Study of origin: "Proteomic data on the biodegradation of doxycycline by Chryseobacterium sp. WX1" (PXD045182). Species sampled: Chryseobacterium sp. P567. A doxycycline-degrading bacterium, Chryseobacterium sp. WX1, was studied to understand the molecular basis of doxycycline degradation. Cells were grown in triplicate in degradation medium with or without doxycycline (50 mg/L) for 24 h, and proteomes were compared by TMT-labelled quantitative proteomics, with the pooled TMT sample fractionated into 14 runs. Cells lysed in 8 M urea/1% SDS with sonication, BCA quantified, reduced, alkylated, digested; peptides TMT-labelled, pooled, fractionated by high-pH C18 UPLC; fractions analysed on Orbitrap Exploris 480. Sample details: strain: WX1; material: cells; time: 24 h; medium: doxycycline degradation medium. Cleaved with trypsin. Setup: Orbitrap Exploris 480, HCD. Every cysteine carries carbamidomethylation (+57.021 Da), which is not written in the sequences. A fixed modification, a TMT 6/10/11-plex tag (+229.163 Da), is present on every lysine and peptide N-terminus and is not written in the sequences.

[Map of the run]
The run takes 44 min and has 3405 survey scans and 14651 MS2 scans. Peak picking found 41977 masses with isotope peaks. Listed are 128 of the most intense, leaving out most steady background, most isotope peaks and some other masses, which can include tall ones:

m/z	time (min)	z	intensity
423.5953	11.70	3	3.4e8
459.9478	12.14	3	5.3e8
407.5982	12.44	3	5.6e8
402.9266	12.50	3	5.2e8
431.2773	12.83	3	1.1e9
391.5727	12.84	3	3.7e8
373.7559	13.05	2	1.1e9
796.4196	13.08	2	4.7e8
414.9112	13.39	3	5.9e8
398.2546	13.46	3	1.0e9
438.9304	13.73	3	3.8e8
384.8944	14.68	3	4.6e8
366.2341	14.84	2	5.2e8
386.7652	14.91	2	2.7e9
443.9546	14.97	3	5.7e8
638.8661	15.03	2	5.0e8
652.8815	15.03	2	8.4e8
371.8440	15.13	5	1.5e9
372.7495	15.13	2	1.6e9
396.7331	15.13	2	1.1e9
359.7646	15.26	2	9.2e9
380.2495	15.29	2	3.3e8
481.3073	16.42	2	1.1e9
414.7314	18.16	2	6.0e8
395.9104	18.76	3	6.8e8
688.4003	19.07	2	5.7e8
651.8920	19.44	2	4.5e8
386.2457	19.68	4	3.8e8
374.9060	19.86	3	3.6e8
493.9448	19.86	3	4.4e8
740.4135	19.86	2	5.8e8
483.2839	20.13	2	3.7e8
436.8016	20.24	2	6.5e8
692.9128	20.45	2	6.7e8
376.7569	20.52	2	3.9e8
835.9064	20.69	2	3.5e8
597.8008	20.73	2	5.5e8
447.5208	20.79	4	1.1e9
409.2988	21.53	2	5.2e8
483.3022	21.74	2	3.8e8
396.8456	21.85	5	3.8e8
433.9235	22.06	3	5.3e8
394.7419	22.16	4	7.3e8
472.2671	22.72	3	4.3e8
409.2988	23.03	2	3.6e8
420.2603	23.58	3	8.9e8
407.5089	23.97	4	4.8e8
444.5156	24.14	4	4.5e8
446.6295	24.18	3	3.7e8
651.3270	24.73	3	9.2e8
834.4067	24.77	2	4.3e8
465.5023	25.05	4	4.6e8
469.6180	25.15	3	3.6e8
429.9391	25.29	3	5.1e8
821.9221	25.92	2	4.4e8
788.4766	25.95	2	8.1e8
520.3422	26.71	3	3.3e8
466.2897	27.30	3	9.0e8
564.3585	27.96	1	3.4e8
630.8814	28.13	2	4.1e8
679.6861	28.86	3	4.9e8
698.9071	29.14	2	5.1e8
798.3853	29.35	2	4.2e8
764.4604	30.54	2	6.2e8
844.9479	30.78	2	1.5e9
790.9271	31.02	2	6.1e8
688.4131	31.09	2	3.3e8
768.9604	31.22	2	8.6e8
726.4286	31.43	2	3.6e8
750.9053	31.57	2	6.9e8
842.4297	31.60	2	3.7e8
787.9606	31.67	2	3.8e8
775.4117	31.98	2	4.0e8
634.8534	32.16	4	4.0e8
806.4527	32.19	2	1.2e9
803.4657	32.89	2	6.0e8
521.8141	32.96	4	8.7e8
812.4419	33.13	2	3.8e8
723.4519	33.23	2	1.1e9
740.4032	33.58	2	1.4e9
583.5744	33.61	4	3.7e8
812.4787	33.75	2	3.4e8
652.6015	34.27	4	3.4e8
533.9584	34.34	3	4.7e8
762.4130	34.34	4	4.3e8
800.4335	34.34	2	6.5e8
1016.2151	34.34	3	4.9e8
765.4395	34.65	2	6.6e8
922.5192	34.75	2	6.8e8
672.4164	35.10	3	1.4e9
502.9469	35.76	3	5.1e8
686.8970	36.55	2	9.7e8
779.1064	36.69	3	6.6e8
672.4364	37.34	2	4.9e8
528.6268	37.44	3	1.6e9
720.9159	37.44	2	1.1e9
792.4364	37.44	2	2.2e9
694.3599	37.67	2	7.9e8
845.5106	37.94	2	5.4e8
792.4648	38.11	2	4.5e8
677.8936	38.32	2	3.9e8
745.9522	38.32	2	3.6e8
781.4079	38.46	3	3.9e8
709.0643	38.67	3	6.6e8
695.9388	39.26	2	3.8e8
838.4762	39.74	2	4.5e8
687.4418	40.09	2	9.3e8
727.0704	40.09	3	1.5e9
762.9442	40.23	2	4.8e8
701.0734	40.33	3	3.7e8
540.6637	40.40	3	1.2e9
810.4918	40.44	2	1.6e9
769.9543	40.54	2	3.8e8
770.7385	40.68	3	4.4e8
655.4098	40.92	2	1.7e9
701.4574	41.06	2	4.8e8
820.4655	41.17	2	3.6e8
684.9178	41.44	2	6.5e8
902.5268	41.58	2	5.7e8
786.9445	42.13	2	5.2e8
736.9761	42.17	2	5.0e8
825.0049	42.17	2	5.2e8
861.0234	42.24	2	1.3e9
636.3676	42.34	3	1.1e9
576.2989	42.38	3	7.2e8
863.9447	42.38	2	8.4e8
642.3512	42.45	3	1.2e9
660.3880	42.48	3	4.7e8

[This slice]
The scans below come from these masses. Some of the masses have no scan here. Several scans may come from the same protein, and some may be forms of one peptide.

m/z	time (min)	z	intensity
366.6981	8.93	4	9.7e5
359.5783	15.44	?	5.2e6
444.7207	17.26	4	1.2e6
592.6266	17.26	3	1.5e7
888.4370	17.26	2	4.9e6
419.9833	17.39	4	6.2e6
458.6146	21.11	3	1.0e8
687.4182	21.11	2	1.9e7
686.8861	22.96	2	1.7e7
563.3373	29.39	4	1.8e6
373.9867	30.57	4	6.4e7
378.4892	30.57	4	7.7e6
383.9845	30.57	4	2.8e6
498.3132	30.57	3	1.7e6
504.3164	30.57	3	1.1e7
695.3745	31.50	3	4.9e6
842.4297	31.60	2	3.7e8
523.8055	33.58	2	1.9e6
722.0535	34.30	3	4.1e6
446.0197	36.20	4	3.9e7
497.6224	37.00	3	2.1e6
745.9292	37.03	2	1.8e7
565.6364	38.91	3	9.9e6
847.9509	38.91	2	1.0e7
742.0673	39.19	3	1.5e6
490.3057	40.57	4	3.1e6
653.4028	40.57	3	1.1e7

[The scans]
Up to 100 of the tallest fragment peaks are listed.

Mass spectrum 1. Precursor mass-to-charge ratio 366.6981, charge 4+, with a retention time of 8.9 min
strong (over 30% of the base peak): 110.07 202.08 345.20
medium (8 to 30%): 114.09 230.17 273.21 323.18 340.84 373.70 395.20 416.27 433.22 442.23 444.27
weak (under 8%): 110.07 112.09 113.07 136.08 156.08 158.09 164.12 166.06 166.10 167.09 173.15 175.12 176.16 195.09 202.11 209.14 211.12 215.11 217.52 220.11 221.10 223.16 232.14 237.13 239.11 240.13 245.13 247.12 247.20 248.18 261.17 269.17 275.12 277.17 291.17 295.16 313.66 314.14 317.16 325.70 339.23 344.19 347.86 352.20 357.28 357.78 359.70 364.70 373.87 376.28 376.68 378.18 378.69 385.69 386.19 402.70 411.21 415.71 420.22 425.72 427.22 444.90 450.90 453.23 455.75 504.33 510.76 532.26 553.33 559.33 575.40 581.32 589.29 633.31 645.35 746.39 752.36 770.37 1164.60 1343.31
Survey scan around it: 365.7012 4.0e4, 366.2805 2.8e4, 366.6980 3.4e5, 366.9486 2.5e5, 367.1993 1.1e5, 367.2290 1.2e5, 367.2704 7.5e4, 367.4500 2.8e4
Top hit: DVHHTHYGRI
Estimated probability: 0.95
Close rivals: -
Source protein: DNA-directed RNA polymerase subunit beta (rpoB, A0A411DI75, Chryseobacterium indologenes)
Interpreted peaks: 110.07 is imm(H); 112.09 is imm(R-NH3); 114.09 is y1-H2O; 136.08 is imm(Y); 209.14 is internal VH-CO; 211.12 is internal HT-CO; 221.10 is internal HT-H2O; 230.17 is tag ion; 237.13 is internal VH; 239.11 is internal HT; 240.13 is b4^3; 275.12 is internal HH; 291.17 is b3^2; 295.16 is y7^3; 323.18 is y5^2; 340.84 is y8^3; 345.20 is b1; 359.70 is b4^2; 364.70 is y6-H2O^2; 373.70 is y6^2; 373.87 is y9^3; 416.27 is a2; 433.22 is y7-H2O^2; 442.23 is y7^2; 444.27 is b2; 444.90 is b9^3; 510.76 is y8^2; 553.33 is a3; 581.32 is b3; 645.35 is y5; 746.39 is y6

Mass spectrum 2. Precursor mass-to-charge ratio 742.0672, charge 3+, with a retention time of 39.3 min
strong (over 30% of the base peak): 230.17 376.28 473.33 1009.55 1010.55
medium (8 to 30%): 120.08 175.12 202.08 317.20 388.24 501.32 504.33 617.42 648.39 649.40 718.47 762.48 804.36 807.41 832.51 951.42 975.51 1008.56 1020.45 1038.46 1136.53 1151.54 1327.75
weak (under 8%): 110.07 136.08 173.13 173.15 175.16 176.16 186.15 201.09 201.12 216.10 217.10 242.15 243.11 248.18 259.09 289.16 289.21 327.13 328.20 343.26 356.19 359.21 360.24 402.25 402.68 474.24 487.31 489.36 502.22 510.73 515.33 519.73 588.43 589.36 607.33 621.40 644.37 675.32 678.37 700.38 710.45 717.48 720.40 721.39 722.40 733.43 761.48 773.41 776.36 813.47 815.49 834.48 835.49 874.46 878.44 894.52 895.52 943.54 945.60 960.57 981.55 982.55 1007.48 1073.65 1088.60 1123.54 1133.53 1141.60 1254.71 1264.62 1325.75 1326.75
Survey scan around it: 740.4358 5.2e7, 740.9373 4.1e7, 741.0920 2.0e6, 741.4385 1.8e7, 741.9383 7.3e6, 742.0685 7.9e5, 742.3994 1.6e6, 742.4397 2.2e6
Top hit: EN(deam)SNEFSIIQNTLQK
Estimated probability: 0.95
Close rivals: ENSN(deam)EFSIIQNTLQK (prob. 0.05)
The peaks do not settle the modification site.
Source protein: DNA-directed RNA polymerase subunit beta (rpoB, A0A411DI75, Chryseobacterium indologenes)
Interpreted peaks (first sequence): 120.08 is imm(F); 230.17 is tag ion; 356.19 is internal IQN; 359.21 is b1; 376.28 is y1; 474.24 is b2; 487.31 is y2-NH3; 504.33 is y2; 617.42 is y3; 675.32 is b4; 718.47 is y4; 776.36 is a5; 804.36 is b5; 815.49 is y5-NH3; 832.51 is y5; 943.54 is y6-NH3; 951.42 is b6; 960.57 is y6; 1020.45 is b7-H2O; 1038.46 is b7; 1073.65 is y7; 1123.54 is a8; 1133.53 is b8-H2O; 1151.54 is b8; 1264.62 is b9

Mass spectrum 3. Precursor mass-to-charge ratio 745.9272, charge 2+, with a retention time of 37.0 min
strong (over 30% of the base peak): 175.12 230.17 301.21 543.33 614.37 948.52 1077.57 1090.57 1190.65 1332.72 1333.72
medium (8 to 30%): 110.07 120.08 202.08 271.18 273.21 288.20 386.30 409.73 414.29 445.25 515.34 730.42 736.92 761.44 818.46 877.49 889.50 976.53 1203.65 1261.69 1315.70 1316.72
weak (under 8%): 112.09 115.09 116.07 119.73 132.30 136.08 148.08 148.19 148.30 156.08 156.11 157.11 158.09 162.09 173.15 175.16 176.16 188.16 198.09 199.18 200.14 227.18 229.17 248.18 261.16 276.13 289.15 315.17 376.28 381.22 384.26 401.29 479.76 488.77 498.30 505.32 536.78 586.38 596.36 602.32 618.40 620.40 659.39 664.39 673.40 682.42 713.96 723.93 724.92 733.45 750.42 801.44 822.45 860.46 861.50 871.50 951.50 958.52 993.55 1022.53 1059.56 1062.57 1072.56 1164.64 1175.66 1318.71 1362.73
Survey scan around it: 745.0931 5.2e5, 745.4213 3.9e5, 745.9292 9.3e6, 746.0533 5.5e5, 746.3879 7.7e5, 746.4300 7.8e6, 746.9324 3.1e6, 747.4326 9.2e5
Top hit: ALEAFGASNILR
Estimated probability: 0.99
Close rivals: -
Source protein: DNA-directed RNA polymerase subunit beta (rpoB, A0A411DI75, Chryseobacterium indologenes)
Interpreted peaks: 112.09 is imm(R-NH3); 120.08 is imm(F); 157.11 is y1-H2O; 158.09 is y1-NH3; 175.12 is y1; 199.18 is internal IL-CO; 227.18 is internal IL; 230.17 is tag ion; 271.18 is y2-NH3; 273.21 is a1; 276.13 is internal AFG; 288.20 is y2; 301.21 is b1; 315.17 is internal SNI; 384.26 is y3-NH3; 386.30 is a2; 401.29 is y3; 414.29 is b2; 498.30 is y4-NH3; 543.33 is b3; 586.38 is a4; 596.36 is b4-H2O; 614.37 is b4; 673.40 is y6; 730.42 is y7; 733.45 is a5; 736.92 is precursor-H2O^2; 761.44 is b5; 818.46 is b6; 860.46 is y8-NH3; 861.50 is a7; 877.49 is y8; 889.50 is b7; 948.52 is y9; 958.52 is b8-H2O; 976.53 is b8; 1059.56 is y10-H2O; 1062.57 is a9; 1072.56 is b9-H2O; 1077.57 is y10; 1090.57 is b9; 1175.66 is a10; 1190.65 is y11; 1203.65 is b10

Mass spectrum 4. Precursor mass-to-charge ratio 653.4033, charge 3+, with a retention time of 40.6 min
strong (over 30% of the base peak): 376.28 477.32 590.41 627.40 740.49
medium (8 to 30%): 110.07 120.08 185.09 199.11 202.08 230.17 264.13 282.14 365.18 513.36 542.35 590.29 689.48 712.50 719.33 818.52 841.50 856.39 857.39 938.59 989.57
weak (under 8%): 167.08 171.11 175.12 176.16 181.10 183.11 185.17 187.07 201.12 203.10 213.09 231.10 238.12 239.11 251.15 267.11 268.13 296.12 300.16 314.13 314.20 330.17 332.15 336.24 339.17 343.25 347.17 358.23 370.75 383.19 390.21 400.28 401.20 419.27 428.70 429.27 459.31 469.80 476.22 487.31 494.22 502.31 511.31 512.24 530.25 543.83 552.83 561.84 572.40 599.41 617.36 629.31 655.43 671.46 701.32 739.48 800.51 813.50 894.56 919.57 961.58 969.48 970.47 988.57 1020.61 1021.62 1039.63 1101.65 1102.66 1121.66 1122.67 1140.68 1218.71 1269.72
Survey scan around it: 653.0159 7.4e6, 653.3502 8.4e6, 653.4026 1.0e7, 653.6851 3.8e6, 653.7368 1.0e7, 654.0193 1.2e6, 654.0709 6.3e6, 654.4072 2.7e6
Top hit: LGLNIPTTTEVLTK
Estimated probability: 0.99
Close rivals: -
Source protein: DNA-directed RNA polymerase subunit beta (rpoB, A0A411DI75, Chryseobacterium indologenes)
Interpreted peaks: 171.11 is internal GL; 181.10 is internal PT-H2O; 185.09 is internal TT-H2O; 199.11 is internal PT; 203.10 is internal TT; 213.09 is internal TE-H2O; 230.17 is tag ion; 231.10 is internal TE; 282.14 is internal PTT-H2O; 300.16 is internal PTT; 314.13 is internal TTE-H2O; 314.20 is internal VLT; 330.17 is internal TEV; 332.15 is internal TTE; 336.24 is y4-H2O^2; 343.25 is b1; 376.28 is y1; 400.28 is b2; 401.20 is internal PTTT; 459.31 is y2-H2O; 477.32 is y2; 513.36 is b3; 530.25 is internal PTTTE; 572.40 is y3-H2O; 590.41 is y3; 599.41 is a4; 627.40 is b4; 629.31 is internal PTTTEV; 671.46 is y4-H2O; 689.48 is y4; 740.49 is b5; 800.51 is y5-H2O; 818.52 is y5; 919.57 is y6; 938.59 is b7; 1020.61 is y7; 1021.62 is b8-H2O; 1039.63 is b8; 1121.66 is y8; 1122.67 is b9-H2O; 1140.68 is b9; 1218.71 is y9; 1269.72 is b10
Likely co-fragmented peptide: QALLGEFLHEAENTR, 3+, precursor 653.02. Ions: 175.12 is y1; 390.21 is y3; 429.27 is b2; 542.35 is b3; 590.29 is y5; 655.43 is b4; 719.33 is y6; 841.50 is b6; 856.39 is y7; 969.48 is y8; 988.57 is b7; 1101.65 is b8

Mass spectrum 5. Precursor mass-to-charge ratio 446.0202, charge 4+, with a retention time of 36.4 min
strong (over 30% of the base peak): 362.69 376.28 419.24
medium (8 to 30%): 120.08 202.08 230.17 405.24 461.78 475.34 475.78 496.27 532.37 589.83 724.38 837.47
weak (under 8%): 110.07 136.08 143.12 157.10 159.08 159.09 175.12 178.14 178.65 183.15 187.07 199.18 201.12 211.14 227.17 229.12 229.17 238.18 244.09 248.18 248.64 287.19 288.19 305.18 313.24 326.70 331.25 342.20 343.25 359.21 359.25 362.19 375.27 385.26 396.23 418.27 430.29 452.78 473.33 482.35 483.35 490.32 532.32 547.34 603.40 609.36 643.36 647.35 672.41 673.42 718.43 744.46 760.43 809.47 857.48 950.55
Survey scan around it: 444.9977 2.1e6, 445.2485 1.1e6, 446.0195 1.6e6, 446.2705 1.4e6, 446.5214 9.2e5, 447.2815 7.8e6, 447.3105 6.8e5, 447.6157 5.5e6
Top hit: EHLDLILDAGVK
Estimated probability: 0.99
Close rivals: -
Source protein: DNA-directed RNA polymerase subunit beta (rpoB, A0A411DI75, Chryseobacterium indologenes)
Interpreted peaks: 110.07 is imm(H); 157.10 is internal GV; 159.08 is internal DA-CO; 187.07 is internal DA; 199.18 is internal LI-CO; 201.12 is internal LD-CO; 227.17 is internal LI; 229.12 is internal LD; 230.17 is tag ion; 238.18 is y2^2; 244.09 is internal DAG; 248.64 is b2^2; 305.18 is b3^2; 342.20 is internal LDL; 359.21 is b1; 359.25 is y1-NH3; 362.69 is b4^2; 376.28 is y1; 419.24 is b5^2; 475.34 is y2; 475.78 is b6^2; 496.27 is b2; 532.32 is b7^2; 532.37 is y3; 589.83 is b8^2; 603.40 is y4; 609.36 is b3; 718.43 is y5; 724.38 is b4; 809.47 is a5; 837.47 is b5; 950.55 is b6

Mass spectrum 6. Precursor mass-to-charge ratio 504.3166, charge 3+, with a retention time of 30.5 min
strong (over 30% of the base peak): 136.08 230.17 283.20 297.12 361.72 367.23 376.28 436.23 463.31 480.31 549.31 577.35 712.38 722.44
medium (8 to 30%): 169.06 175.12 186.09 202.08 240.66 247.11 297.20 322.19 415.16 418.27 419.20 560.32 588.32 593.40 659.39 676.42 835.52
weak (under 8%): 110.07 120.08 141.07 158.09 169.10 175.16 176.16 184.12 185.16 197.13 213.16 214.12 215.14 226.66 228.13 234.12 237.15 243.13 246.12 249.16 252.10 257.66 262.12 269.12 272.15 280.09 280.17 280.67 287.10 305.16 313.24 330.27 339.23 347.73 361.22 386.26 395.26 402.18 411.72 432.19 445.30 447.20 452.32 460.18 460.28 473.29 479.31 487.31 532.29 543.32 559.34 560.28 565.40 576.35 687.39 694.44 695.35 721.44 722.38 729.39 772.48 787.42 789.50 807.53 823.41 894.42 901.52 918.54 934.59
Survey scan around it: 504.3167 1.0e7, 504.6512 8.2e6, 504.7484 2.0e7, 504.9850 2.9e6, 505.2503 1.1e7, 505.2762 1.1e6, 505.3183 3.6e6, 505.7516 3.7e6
Top hit: HLIELVNSK
Estimated probability: 0.99
Close rivals: -
Source protein: DNA-directed RNA polymerase subunit beta (rpoB, A0A411DI75, Chryseobacterium indologenes)
Interpreted peaks: 110.07 is imm(H); 184.12 is b1^2; 185.16 is internal LV-CO; 213.16 is internal LV; 214.12 is internal VN; 215.14 is internal IE-CO; 230.17 is tag ion; 240.66 is b2^2; 243.13 is internal IE; 280.17 is y3-H2O^2; 280.67 is y3-NH3^2; 297.20 is b3^2; 339.23 is a1; 361.72 is b4^2; 367.23 is b1; 376.28 is y1; 418.27 is b5^2; 445.30 is y2-H2O; 452.32 is a2; 463.31 is y2; 480.31 is b2; 559.34 is y3-H2O; 560.32 is y3-NH3; 565.40 is a3; 577.35 is y3; 593.40 is b3; 659.39 is y4-NH3; 676.42 is y4; 694.44 is a4; 722.44 is b4; 772.48 is y5-NH3; 789.50 is y5; 807.53 is a5; 835.52 is b5; 901.52 is y6-NH3; 918.54 is y6; 934.59 is b6

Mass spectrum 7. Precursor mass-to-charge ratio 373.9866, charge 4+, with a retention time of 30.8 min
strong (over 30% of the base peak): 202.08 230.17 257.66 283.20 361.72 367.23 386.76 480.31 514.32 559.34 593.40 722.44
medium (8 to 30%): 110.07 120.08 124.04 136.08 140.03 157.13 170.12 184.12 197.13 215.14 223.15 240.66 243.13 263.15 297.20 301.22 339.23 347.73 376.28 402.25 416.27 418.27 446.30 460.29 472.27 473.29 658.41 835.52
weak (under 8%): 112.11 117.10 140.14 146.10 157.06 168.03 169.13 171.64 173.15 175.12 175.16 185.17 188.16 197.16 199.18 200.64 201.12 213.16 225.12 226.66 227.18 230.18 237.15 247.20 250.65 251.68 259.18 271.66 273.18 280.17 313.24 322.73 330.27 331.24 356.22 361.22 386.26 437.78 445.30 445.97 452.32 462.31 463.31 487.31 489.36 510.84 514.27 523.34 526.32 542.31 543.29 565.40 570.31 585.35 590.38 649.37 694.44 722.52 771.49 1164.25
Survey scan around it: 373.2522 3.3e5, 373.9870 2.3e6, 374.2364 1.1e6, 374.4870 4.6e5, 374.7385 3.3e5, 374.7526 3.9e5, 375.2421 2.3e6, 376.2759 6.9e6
Compared with scan 6, this peptide measures about 18.01 Da lighter. Shared peaks include that scan's b2^2, b3, b3^2, b4, b4^2, b5, b5^2 and y1. Moved by the same mass: scan 6's y2 to 445.30, y3 to 559.34, y4 to 658.41, y5 to 771.49.
Top hit: HLIELVNS(-h2o)K
Estimated probability: 0.85
Close rivals: something unlisted (prob. 0.15)
Source protein: DNA-directed RNA polymerase subunit beta (rpoB, A0A411DI75, Chryseobacterium indologenes)
Interpreted peaks: 110.07 is imm(H); 184.12 is b1^2; 185.17 is internal LV-CO; 199.18 is internal LI-CO; 213.16 is internal LV; 215.14 is internal IE-CO; 223.15 is y2^2; 225.12 is internal IE-H2O; 227.18 is internal LI; 230.17 is tag ion; 240.66 is b2^2; 243.13 is internal IE; 271.66 is y3-NH3^2; 280.17 is y3^2; 297.20 is b3^2; 339.23 is a1; 356.22 is internal LIE; 361.72 is b4^2; 367.23 is b1; 376.28 is y1; 418.27 is b5^2; 445.30 is y2; 452.32 is a2; 480.31 is b2; 542.31 is y3-NH3; 559.34 is y3; 565.40 is a3; 593.40 is b3; 658.41 is y4; 694.44 is a4; 722.44 is b4; 771.49 is y5; 835.52 is b5

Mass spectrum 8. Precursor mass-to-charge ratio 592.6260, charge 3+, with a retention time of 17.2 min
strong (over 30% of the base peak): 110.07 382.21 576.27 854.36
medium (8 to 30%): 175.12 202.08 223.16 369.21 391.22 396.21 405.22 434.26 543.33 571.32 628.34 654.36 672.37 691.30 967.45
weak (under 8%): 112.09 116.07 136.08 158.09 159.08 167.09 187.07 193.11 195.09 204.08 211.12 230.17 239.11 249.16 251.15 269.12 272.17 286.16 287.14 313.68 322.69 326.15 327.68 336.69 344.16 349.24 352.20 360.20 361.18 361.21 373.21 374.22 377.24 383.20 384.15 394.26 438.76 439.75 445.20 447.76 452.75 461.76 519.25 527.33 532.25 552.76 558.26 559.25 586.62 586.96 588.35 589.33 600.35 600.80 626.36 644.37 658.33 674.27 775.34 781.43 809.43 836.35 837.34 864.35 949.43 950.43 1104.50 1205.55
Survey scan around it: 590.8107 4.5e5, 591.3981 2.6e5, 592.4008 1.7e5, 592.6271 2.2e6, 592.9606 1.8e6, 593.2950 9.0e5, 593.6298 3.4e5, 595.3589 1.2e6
Top hit: FGHTHLYDGGTGER
Estimated probability: 0.99
Close rivals: -
Source protein: a variant or close relative of DNA-directed RNA polymerase subunit beta (rpoB, A0A411DI75, Chryseobacterium indologenes)
Interpreted peaks: 110.07 is imm(H); 112.09 is imm(R-NH3); 136.08 is imm(Y); 158.09 is y1-NH3; 159.08 is internal GT; 167.09 is internal GH-CO; 175.12 is y1; 187.07 is internal GE; 195.09 is internal GH; 211.12 is internal HT-CO; 223.16 is internal HL-CO; 230.17 is tag ion; 239.11 is internal HT; 251.15 is internal HL; 286.16 is b3^2; 287.14 is y2-NH3; 327.68 is b4-H2O^2; 336.69 is b4^2; 344.16 is y3-NH3; 349.24 is a1; 352.20 is internal THL; 361.18 is y3; 377.24 is b1; 396.21 is b5-H2O^2; 405.22 is b5^2; 434.26 is b2; 445.20 is y4-NH3; 452.75 is b6-H2O^2; 461.76 is b6^2; 519.25 is y5; 543.33 is a3; 552.76 is y10^2; 558.26 is y6-H2O; 559.25 is y6-NH3; 571.32 is b3; 576.27 is y6; 586.62 is precursor-H2O^3; 586.96 is precursor-NH3^3; 600.80 is b8^2; 644.37 is a4; 654.36 is b4-H2O; 672.37 is b4; 674.27 is y7-NH3; 691.30 is y7; 781.43 is a5; 809.43 is b5; 836.35 is y8-H2O; 837.34 is y8-NH3; 854.36 is y8; 949.43 is y9-H2O; 950.43 is y9-NH3; 967.45 is y9; 1104.50 is y10; 1205.55 is y11

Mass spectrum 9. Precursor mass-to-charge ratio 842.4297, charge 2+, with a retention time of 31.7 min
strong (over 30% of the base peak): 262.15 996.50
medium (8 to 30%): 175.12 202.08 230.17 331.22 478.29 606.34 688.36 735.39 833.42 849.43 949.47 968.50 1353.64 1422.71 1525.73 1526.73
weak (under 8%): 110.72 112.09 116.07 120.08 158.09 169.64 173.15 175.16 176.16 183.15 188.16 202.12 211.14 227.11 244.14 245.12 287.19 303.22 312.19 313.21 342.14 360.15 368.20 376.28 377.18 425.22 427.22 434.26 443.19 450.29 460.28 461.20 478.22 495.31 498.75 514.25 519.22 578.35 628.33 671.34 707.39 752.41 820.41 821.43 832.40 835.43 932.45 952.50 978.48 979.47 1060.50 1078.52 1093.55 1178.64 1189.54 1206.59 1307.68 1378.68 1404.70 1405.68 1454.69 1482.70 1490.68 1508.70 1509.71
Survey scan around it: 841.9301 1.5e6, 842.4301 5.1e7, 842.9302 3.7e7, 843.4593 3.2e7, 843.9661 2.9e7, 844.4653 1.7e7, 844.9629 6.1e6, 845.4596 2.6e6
Top hit: TFQENFPITDSR
Estimated probability: 0.99
Close rivals: -
Source protein: DNA-directed RNA polymerase subunit beta (rpoB, A0A411DI75, Chryseobacterium indologenes)
Interpreted peaks: 112.09 is imm(R-NH3); 120.08 is imm(F); 158.09 is y1-NH3; 175.12 is y1; 183.15 is internal PI-CO; 211.14 is internal PI; 230.17 is tag ion; 244.14 is y2-H2O; 245.12 is y2-NH3; 262.15 is y2; 303.22 is a1; 312.19 is internal PIT; 331.22 is b1; 360.15 is y3-NH3; 377.18 is y3; 427.22 is internal PITD; 450.29 is a2; 460.28 is b2-H2O; 461.20 is y4-NH3; 478.22 is y4; 478.29 is b2; 514.25 is internal PITDS; 519.22 is internal FQEN; 578.35 is a3; 606.34 is b3; 671.34 is y6-NH3; 688.36 is y6; 707.39 is a4; 735.39 is b4; 821.43 is a5; 832.40 is b5-NH3; 833.42 is precursor-H2O^2; 835.43 is y7; 849.43 is b5; 932.45 is y8-NH3; 949.47 is y8; 968.50 is a6; 978.48 is b6-H2O; 979.47 is b6-NH3; 996.50 is b6; 1060.50 is y9-H2O; 1078.52 is y9; 1093.55 is b7; 1189.54 is y10-NH3; 1307.68 is b9; 1353.64 is y11; 1404.70 is b10-H2O; 1405.68 is b10-NH3; 1422.71 is b10

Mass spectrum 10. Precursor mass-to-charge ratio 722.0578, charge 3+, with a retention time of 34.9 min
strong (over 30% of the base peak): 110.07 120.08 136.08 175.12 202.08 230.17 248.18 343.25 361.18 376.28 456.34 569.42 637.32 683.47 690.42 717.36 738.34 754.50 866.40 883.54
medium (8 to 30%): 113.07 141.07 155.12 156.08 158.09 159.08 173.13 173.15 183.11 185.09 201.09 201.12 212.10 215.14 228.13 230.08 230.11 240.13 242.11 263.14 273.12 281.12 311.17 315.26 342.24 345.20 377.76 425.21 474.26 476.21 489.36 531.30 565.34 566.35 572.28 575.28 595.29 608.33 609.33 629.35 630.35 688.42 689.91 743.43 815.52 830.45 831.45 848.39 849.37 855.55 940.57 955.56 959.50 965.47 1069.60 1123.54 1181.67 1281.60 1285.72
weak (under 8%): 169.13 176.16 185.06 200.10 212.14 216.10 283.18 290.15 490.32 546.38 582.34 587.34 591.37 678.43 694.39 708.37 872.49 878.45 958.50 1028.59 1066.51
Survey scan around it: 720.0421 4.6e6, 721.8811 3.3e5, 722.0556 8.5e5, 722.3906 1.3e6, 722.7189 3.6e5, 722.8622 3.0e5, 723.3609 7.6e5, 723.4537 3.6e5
Top hit: ILINAEGTGTVQYVDADR
Estimated probability: 0.90
Close rivals: -
Source protein: DNA-directed RNA polymerase subunit beta (rpoB, A0A411DI75, Chryseobacterium indologenes)
Interpreted peaks: 136.08 is imm(Y); 141.07 is internal GT-H2O; 158.09 is y1-NH3; 159.08 is internal GT; 173.13 is internal TV-CO; 175.12 is y1; 183.11 is internal TV-H2O; 201.09 is internal AE; 201.12 is internal TV; 216.10 is internal GTG; 228.13 is internal IN; 230.17 is tag ion; 263.14 is internal YV; 273.12 is y2-NH3; 290.15 is y2; 315.26 is a1; 343.25 is b1; 361.18 is y3; 456.34 is b2; 476.21 is y4; 569.42 is b3; 575.28 is y5; 683.47 is b4; 738.34 is y6; 754.50 is b5; 848.39 is y7-H2O; 849.37 is y7-NH3; 855.55 is a6; 866.40 is y7; 883.54 is b6; 940.57 is b7; 965.47 is y8; 1066.51 is y9; 1123.54 is y10; 1181.67 is b10-H2O; 1281.60 is y12

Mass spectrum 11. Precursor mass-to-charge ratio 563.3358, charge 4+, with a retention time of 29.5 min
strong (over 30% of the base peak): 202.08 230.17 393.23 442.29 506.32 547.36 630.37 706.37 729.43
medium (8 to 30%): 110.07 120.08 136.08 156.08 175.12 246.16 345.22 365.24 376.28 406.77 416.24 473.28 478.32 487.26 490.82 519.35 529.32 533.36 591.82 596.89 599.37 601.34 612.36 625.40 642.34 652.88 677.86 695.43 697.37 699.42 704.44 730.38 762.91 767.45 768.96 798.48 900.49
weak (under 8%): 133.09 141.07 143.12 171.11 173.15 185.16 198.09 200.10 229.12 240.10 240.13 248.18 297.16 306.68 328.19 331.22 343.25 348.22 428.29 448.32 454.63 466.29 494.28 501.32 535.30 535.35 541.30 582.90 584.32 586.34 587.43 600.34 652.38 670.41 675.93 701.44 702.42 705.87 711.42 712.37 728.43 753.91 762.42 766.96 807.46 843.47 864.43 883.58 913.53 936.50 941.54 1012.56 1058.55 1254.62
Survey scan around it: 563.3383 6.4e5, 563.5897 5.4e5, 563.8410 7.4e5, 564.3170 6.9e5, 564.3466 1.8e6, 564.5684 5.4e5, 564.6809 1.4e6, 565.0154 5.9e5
Top hit: KPQAPIVGTGLEQQVAR
Estimated probability: 0.99
Close rivals: -
Source protein: DNA-directed RNA polymerase subunit beta (rpoB, A0A411DI75, Chryseobacterium indologenes)
Interpreted peaks: 175.12 is y1; 230.17 is tag ion; 246.16 is y2; 297.16 is internal PQA; 345.22 is y3; 406.77 is b3^2; 442.29 is b4^2; 473.28 is y4; 490.82 is b5^2; 547.36 is b6^2; 584.32 is y5-NH3; 587.43 is b1; 596.89 is b7^2; 601.34 is y5; 625.40 is b8^2; 675.93 is b9^2; 695.43 is b10-H2O^2; 704.44 is b10^2; 712.37 is y6-H2O; 730.38 is y6; 843.47 is y7; 883.58 is b4; 900.49 is y8; 1058.55 is y10

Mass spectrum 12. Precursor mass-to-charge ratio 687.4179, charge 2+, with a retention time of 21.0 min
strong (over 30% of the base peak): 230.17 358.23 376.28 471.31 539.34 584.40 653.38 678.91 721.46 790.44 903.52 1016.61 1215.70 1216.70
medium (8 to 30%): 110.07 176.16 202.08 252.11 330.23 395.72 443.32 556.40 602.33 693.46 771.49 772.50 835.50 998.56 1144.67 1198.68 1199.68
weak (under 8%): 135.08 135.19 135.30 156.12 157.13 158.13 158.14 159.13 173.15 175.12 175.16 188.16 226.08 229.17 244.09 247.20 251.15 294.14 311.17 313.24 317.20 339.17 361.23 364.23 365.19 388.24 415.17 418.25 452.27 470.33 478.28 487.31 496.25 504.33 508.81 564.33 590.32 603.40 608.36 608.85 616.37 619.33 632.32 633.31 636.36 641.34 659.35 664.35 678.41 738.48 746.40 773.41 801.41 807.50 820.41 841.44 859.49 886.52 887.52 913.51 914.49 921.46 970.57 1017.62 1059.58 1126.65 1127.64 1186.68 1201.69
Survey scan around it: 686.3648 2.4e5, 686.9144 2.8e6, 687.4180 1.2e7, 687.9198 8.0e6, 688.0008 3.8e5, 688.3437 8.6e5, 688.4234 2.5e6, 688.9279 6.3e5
Top hit: QLIHNYK
Estimated probability: 0.99
Close rivals: -
Source protein: DNA-directed RNA polymerase subunit beta (rpoB, A0A411DI75, Chryseobacterium indologenes)
Interpreted peaks: 110.07 is imm(H); 230.17 is tag ion; 251.15 is internal IH; 252.11 is internal HN; 330.23 is a1; 358.23 is b1; 361.23 is b4^2; 364.23 is internal LIH; 365.19 is internal IHN; 376.28 is y1; 395.72 is y4^2; 415.17 is internal HNY; 418.25 is b5^2; 443.32 is a2; 452.27 is y5^2; 471.31 is b2; 478.28 is internal LIHN; 508.81 is y6^2; 539.34 is y2; 556.40 is a3; 584.40 is b3; 653.38 is y3; 678.41 is precursor-H2O^2; 678.91 is precursor-NH3^2; 693.46 is a4; 721.46 is b4; 773.41 is y4-NH3; 790.44 is y4; 807.50 is a5; 835.50 is b5; 903.52 is y5; 970.57 is a6; 998.56 is b6; 1016.61 is y6

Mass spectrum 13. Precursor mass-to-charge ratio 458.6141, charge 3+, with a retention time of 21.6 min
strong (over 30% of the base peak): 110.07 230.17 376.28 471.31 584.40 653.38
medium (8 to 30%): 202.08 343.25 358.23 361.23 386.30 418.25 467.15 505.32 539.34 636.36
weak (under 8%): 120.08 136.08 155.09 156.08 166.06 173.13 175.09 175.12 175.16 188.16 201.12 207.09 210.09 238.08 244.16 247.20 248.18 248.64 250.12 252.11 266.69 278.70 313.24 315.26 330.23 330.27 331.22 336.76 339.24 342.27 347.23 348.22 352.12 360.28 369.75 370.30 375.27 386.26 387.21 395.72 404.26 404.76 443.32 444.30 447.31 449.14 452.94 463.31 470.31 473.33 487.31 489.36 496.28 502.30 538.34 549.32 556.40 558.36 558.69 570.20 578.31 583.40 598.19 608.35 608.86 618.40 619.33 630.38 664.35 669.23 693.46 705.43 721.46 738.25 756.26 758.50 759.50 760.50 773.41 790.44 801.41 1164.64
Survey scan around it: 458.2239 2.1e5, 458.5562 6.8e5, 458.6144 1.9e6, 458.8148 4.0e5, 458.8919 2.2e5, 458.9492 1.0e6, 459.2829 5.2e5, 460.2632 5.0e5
The same neutral mass as scan 12, at another charge. The peaks in common include that scan's b4, b4^2, b5^2, y1, y2, y3, y4 and y4^2.
Top hit: QLIHNYK
Estimated probability: 0.99
Close rivals: -
Source protein: DNA-directed RNA polymerase subunit beta (rpoB, A0A411DI75, Chryseobacterium indologenes)
Interpreted peaks: 110.07 is imm(H); 136.08 is imm(Y); 230.17 is tag ion; 252.11 is internal HN; 330.23 is a1; 358.23 is b1; 361.23 is b4^2; 376.28 is y1; 387.21 is y4-NH3^2; 395.72 is y4^2; 418.25 is b5^2; 443.32 is a2; 452.94 is precursor-NH3^3; 471.31 is b2; 539.34 is y2; 556.40 is a3; 584.40 is b3; 636.36 is y3-NH3; 653.38 is y3; 693.46 is a4; 721.46 is b4; 773.41 is y4-NH3; 790.44 is y4

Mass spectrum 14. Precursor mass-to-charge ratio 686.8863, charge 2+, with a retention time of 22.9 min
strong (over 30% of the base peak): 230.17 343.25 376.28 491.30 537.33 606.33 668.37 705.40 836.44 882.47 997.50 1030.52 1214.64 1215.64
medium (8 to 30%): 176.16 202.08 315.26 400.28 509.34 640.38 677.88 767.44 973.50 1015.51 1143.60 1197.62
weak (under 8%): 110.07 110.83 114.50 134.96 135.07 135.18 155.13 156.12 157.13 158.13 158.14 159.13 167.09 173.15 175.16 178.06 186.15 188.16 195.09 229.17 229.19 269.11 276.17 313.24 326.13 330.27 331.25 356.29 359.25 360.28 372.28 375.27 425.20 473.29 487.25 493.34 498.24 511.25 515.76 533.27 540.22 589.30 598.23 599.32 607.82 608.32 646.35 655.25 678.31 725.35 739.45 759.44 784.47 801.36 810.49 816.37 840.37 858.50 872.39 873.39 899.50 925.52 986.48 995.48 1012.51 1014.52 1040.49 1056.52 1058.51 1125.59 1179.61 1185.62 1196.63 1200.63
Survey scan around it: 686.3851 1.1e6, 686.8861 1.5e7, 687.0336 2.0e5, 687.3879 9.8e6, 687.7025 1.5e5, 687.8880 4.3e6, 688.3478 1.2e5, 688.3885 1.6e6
Top hit: LGHMVDDK
Estimated probability: 0.99
Close rivals: -
Source protein: DNA-directed RNA polymerase subunit beta (rpoB, A0A411DI75, Chryseobacterium indologenes)
Interpreted peaks: 110.07 is imm(H); 167.09 is internal GH-CO; 195.09 is internal GH; 230.17 is tag ion; 269.11 is internal HM; 315.26 is a1; 326.13 is internal GHM; 343.25 is b1; 359.25 is y1-NH3; 372.28 is a2; 376.28 is y1; 400.28 is b2; 425.20 is internal GHMV; 473.29 is y2-H2O; 487.25 is y6^2; 491.30 is y2; 509.34 is a3; 515.76 is y7^2; 537.33 is b3; 589.30 is y3-NH3; 606.33 is y3; 640.38 is a4; 668.37 is b4; 677.88 is precursor-H2O^2; 705.40 is y4; 739.45 is a5; 767.44 is b5; 836.44 is y5; 882.47 is b6; 973.50 is y6; 997.50 is b7; 1012.51 is y7-H2O; 1030.52 is y7

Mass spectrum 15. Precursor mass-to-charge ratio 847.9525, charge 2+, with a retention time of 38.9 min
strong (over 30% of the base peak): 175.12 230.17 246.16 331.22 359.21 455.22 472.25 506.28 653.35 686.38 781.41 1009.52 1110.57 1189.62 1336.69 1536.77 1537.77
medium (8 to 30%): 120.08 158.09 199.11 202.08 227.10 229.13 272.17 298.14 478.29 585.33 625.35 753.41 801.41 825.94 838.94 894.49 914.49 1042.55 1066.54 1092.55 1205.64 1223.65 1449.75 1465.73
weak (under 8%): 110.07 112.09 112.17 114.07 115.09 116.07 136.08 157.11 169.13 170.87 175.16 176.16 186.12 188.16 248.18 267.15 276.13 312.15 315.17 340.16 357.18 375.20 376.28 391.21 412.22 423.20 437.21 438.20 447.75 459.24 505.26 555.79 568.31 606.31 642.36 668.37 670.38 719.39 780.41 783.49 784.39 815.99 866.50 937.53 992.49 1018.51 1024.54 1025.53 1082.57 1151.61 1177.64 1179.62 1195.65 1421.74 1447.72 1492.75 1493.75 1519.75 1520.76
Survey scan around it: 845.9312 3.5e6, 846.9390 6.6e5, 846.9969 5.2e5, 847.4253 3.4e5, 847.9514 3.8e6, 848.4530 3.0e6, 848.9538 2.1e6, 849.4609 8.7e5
Top hit: EFFQLDTLPEAR
Estimated probability: 0.99
Close rivals: -
Source protein: DNA-directed RNA polymerase subunit beta (rpoB, A0A411DI75, Chryseobacterium indologenes)
Interpreted peaks: 112.09 is imm(R-NH3); 120.08 is imm(F); 157.11 is y1-H2O; 158.09 is y1-NH3; 175.12 is y1; 199.11 is internal PE-CO; 227.10 is internal PE; 229.13 is y2-NH3; 230.17 is tag ion; 246.16 is y2; 276.13 is internal FQ; 298.14 is internal PEA; 331.22 is a1; 357.18 is internal QLD; 359.21 is b1; 375.20 is y3; 423.20 is internal FFQ; 455.22 is y4-NH3; 472.25 is y4; 478.29 is a2; 506.28 is b2; 568.31 is y5-NH3; 585.33 is y5; 625.35 is a3; 653.35 is b3; 668.37 is y6-H2O; 686.38 is y6; 753.41 is a4; 781.41 is b4; 801.41 is y7; 838.94 is precursor-H2O^2; 866.50 is a5; 894.49 is b5; 914.49 is y8; 992.49 is b6-NH3; 1009.52 is b6; 1024.54 is y9-H2O; 1025.53 is y9-NH3; 1042.55 is y9; 1082.57 is a7; 1092.55 is b7-H2O; 1110.57 is b7; 1189.62 is y10; 1195.65 is a8; 1205.64 is b8-H2O; 1223.65 is b8; 1336.69 is y11; 1449.75 is b10

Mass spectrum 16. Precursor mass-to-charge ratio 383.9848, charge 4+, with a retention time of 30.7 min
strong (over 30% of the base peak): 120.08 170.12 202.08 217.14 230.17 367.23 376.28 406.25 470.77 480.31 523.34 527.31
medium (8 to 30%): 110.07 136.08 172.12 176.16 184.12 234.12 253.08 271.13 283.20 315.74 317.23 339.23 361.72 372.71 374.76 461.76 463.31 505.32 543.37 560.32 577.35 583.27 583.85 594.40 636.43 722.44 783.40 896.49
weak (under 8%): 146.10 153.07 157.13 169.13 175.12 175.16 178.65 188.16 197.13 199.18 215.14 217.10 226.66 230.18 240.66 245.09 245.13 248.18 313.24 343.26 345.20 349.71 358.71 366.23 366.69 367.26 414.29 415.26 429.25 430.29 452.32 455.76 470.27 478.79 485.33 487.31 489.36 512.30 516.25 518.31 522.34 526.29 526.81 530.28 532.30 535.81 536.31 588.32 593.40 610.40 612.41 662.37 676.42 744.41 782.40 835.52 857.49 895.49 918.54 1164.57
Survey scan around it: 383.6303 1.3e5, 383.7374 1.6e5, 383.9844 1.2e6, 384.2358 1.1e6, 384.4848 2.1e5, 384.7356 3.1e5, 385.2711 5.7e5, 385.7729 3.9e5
Top hit: no reliable match

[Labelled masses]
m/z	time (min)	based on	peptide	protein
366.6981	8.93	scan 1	DVHHTHYGRI	rpoB
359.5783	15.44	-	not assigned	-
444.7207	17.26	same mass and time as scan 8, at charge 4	FGHTHLYDGGTGER	a variant or close relative of rpoB
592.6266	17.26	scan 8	FGHTHLYDGGTGER	a variant or close relative of rpoB
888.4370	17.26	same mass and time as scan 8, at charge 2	FGHTHLYDGGTGER	a variant or close relative of rpoB
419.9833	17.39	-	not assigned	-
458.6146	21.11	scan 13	QLIHNYK	rpoB
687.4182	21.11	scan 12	QLIHNYK	rpoB
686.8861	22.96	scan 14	LGHMVDDK	rpoB
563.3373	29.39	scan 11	KPQAPIVGTGLEQQVAR	rpoB
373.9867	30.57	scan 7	HLIELVNS(-h2o)K	rpoB
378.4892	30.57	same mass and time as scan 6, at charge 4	HLIELVNSK	rpoB
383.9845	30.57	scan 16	not assigned	-
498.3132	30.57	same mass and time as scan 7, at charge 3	HLIELVNS(-h2o)K	rpoB
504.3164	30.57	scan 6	HLIELVNSK	rpoB
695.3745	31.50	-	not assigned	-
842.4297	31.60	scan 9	TFQENFPITDSR	rpoB
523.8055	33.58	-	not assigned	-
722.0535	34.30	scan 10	ILINAEGTGTVQYVDADR	rpoB
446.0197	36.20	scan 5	EHLDLILDAGVK	rpoB
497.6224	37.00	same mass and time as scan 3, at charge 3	ALEAFGASNILR	rpoB
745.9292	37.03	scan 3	ALEAFGASNILR	rpoB
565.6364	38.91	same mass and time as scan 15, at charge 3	EFFQLDTLPEAR	rpoB
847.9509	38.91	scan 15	EFFQLDTLPEAR	rpoB
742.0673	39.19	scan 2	EN(deam)SNEFSIIQNTLQK (site uncertain)	rpoB
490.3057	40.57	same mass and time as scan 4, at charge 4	LGLNIPTTTEVLTK	rpoB
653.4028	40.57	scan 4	LGLNIPTTTEVLTK	rpoB

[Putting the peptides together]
- Scans 1, 2, 3, 4, 5, 6, 7, 8, 9, 10, 11, 12, 13, 14 and 15: 13 peptides of DNA-directed RNA polymerase subunit beta (rpoB, A0A411DI75, Chryseobacterium indologenes) or of its close relatives.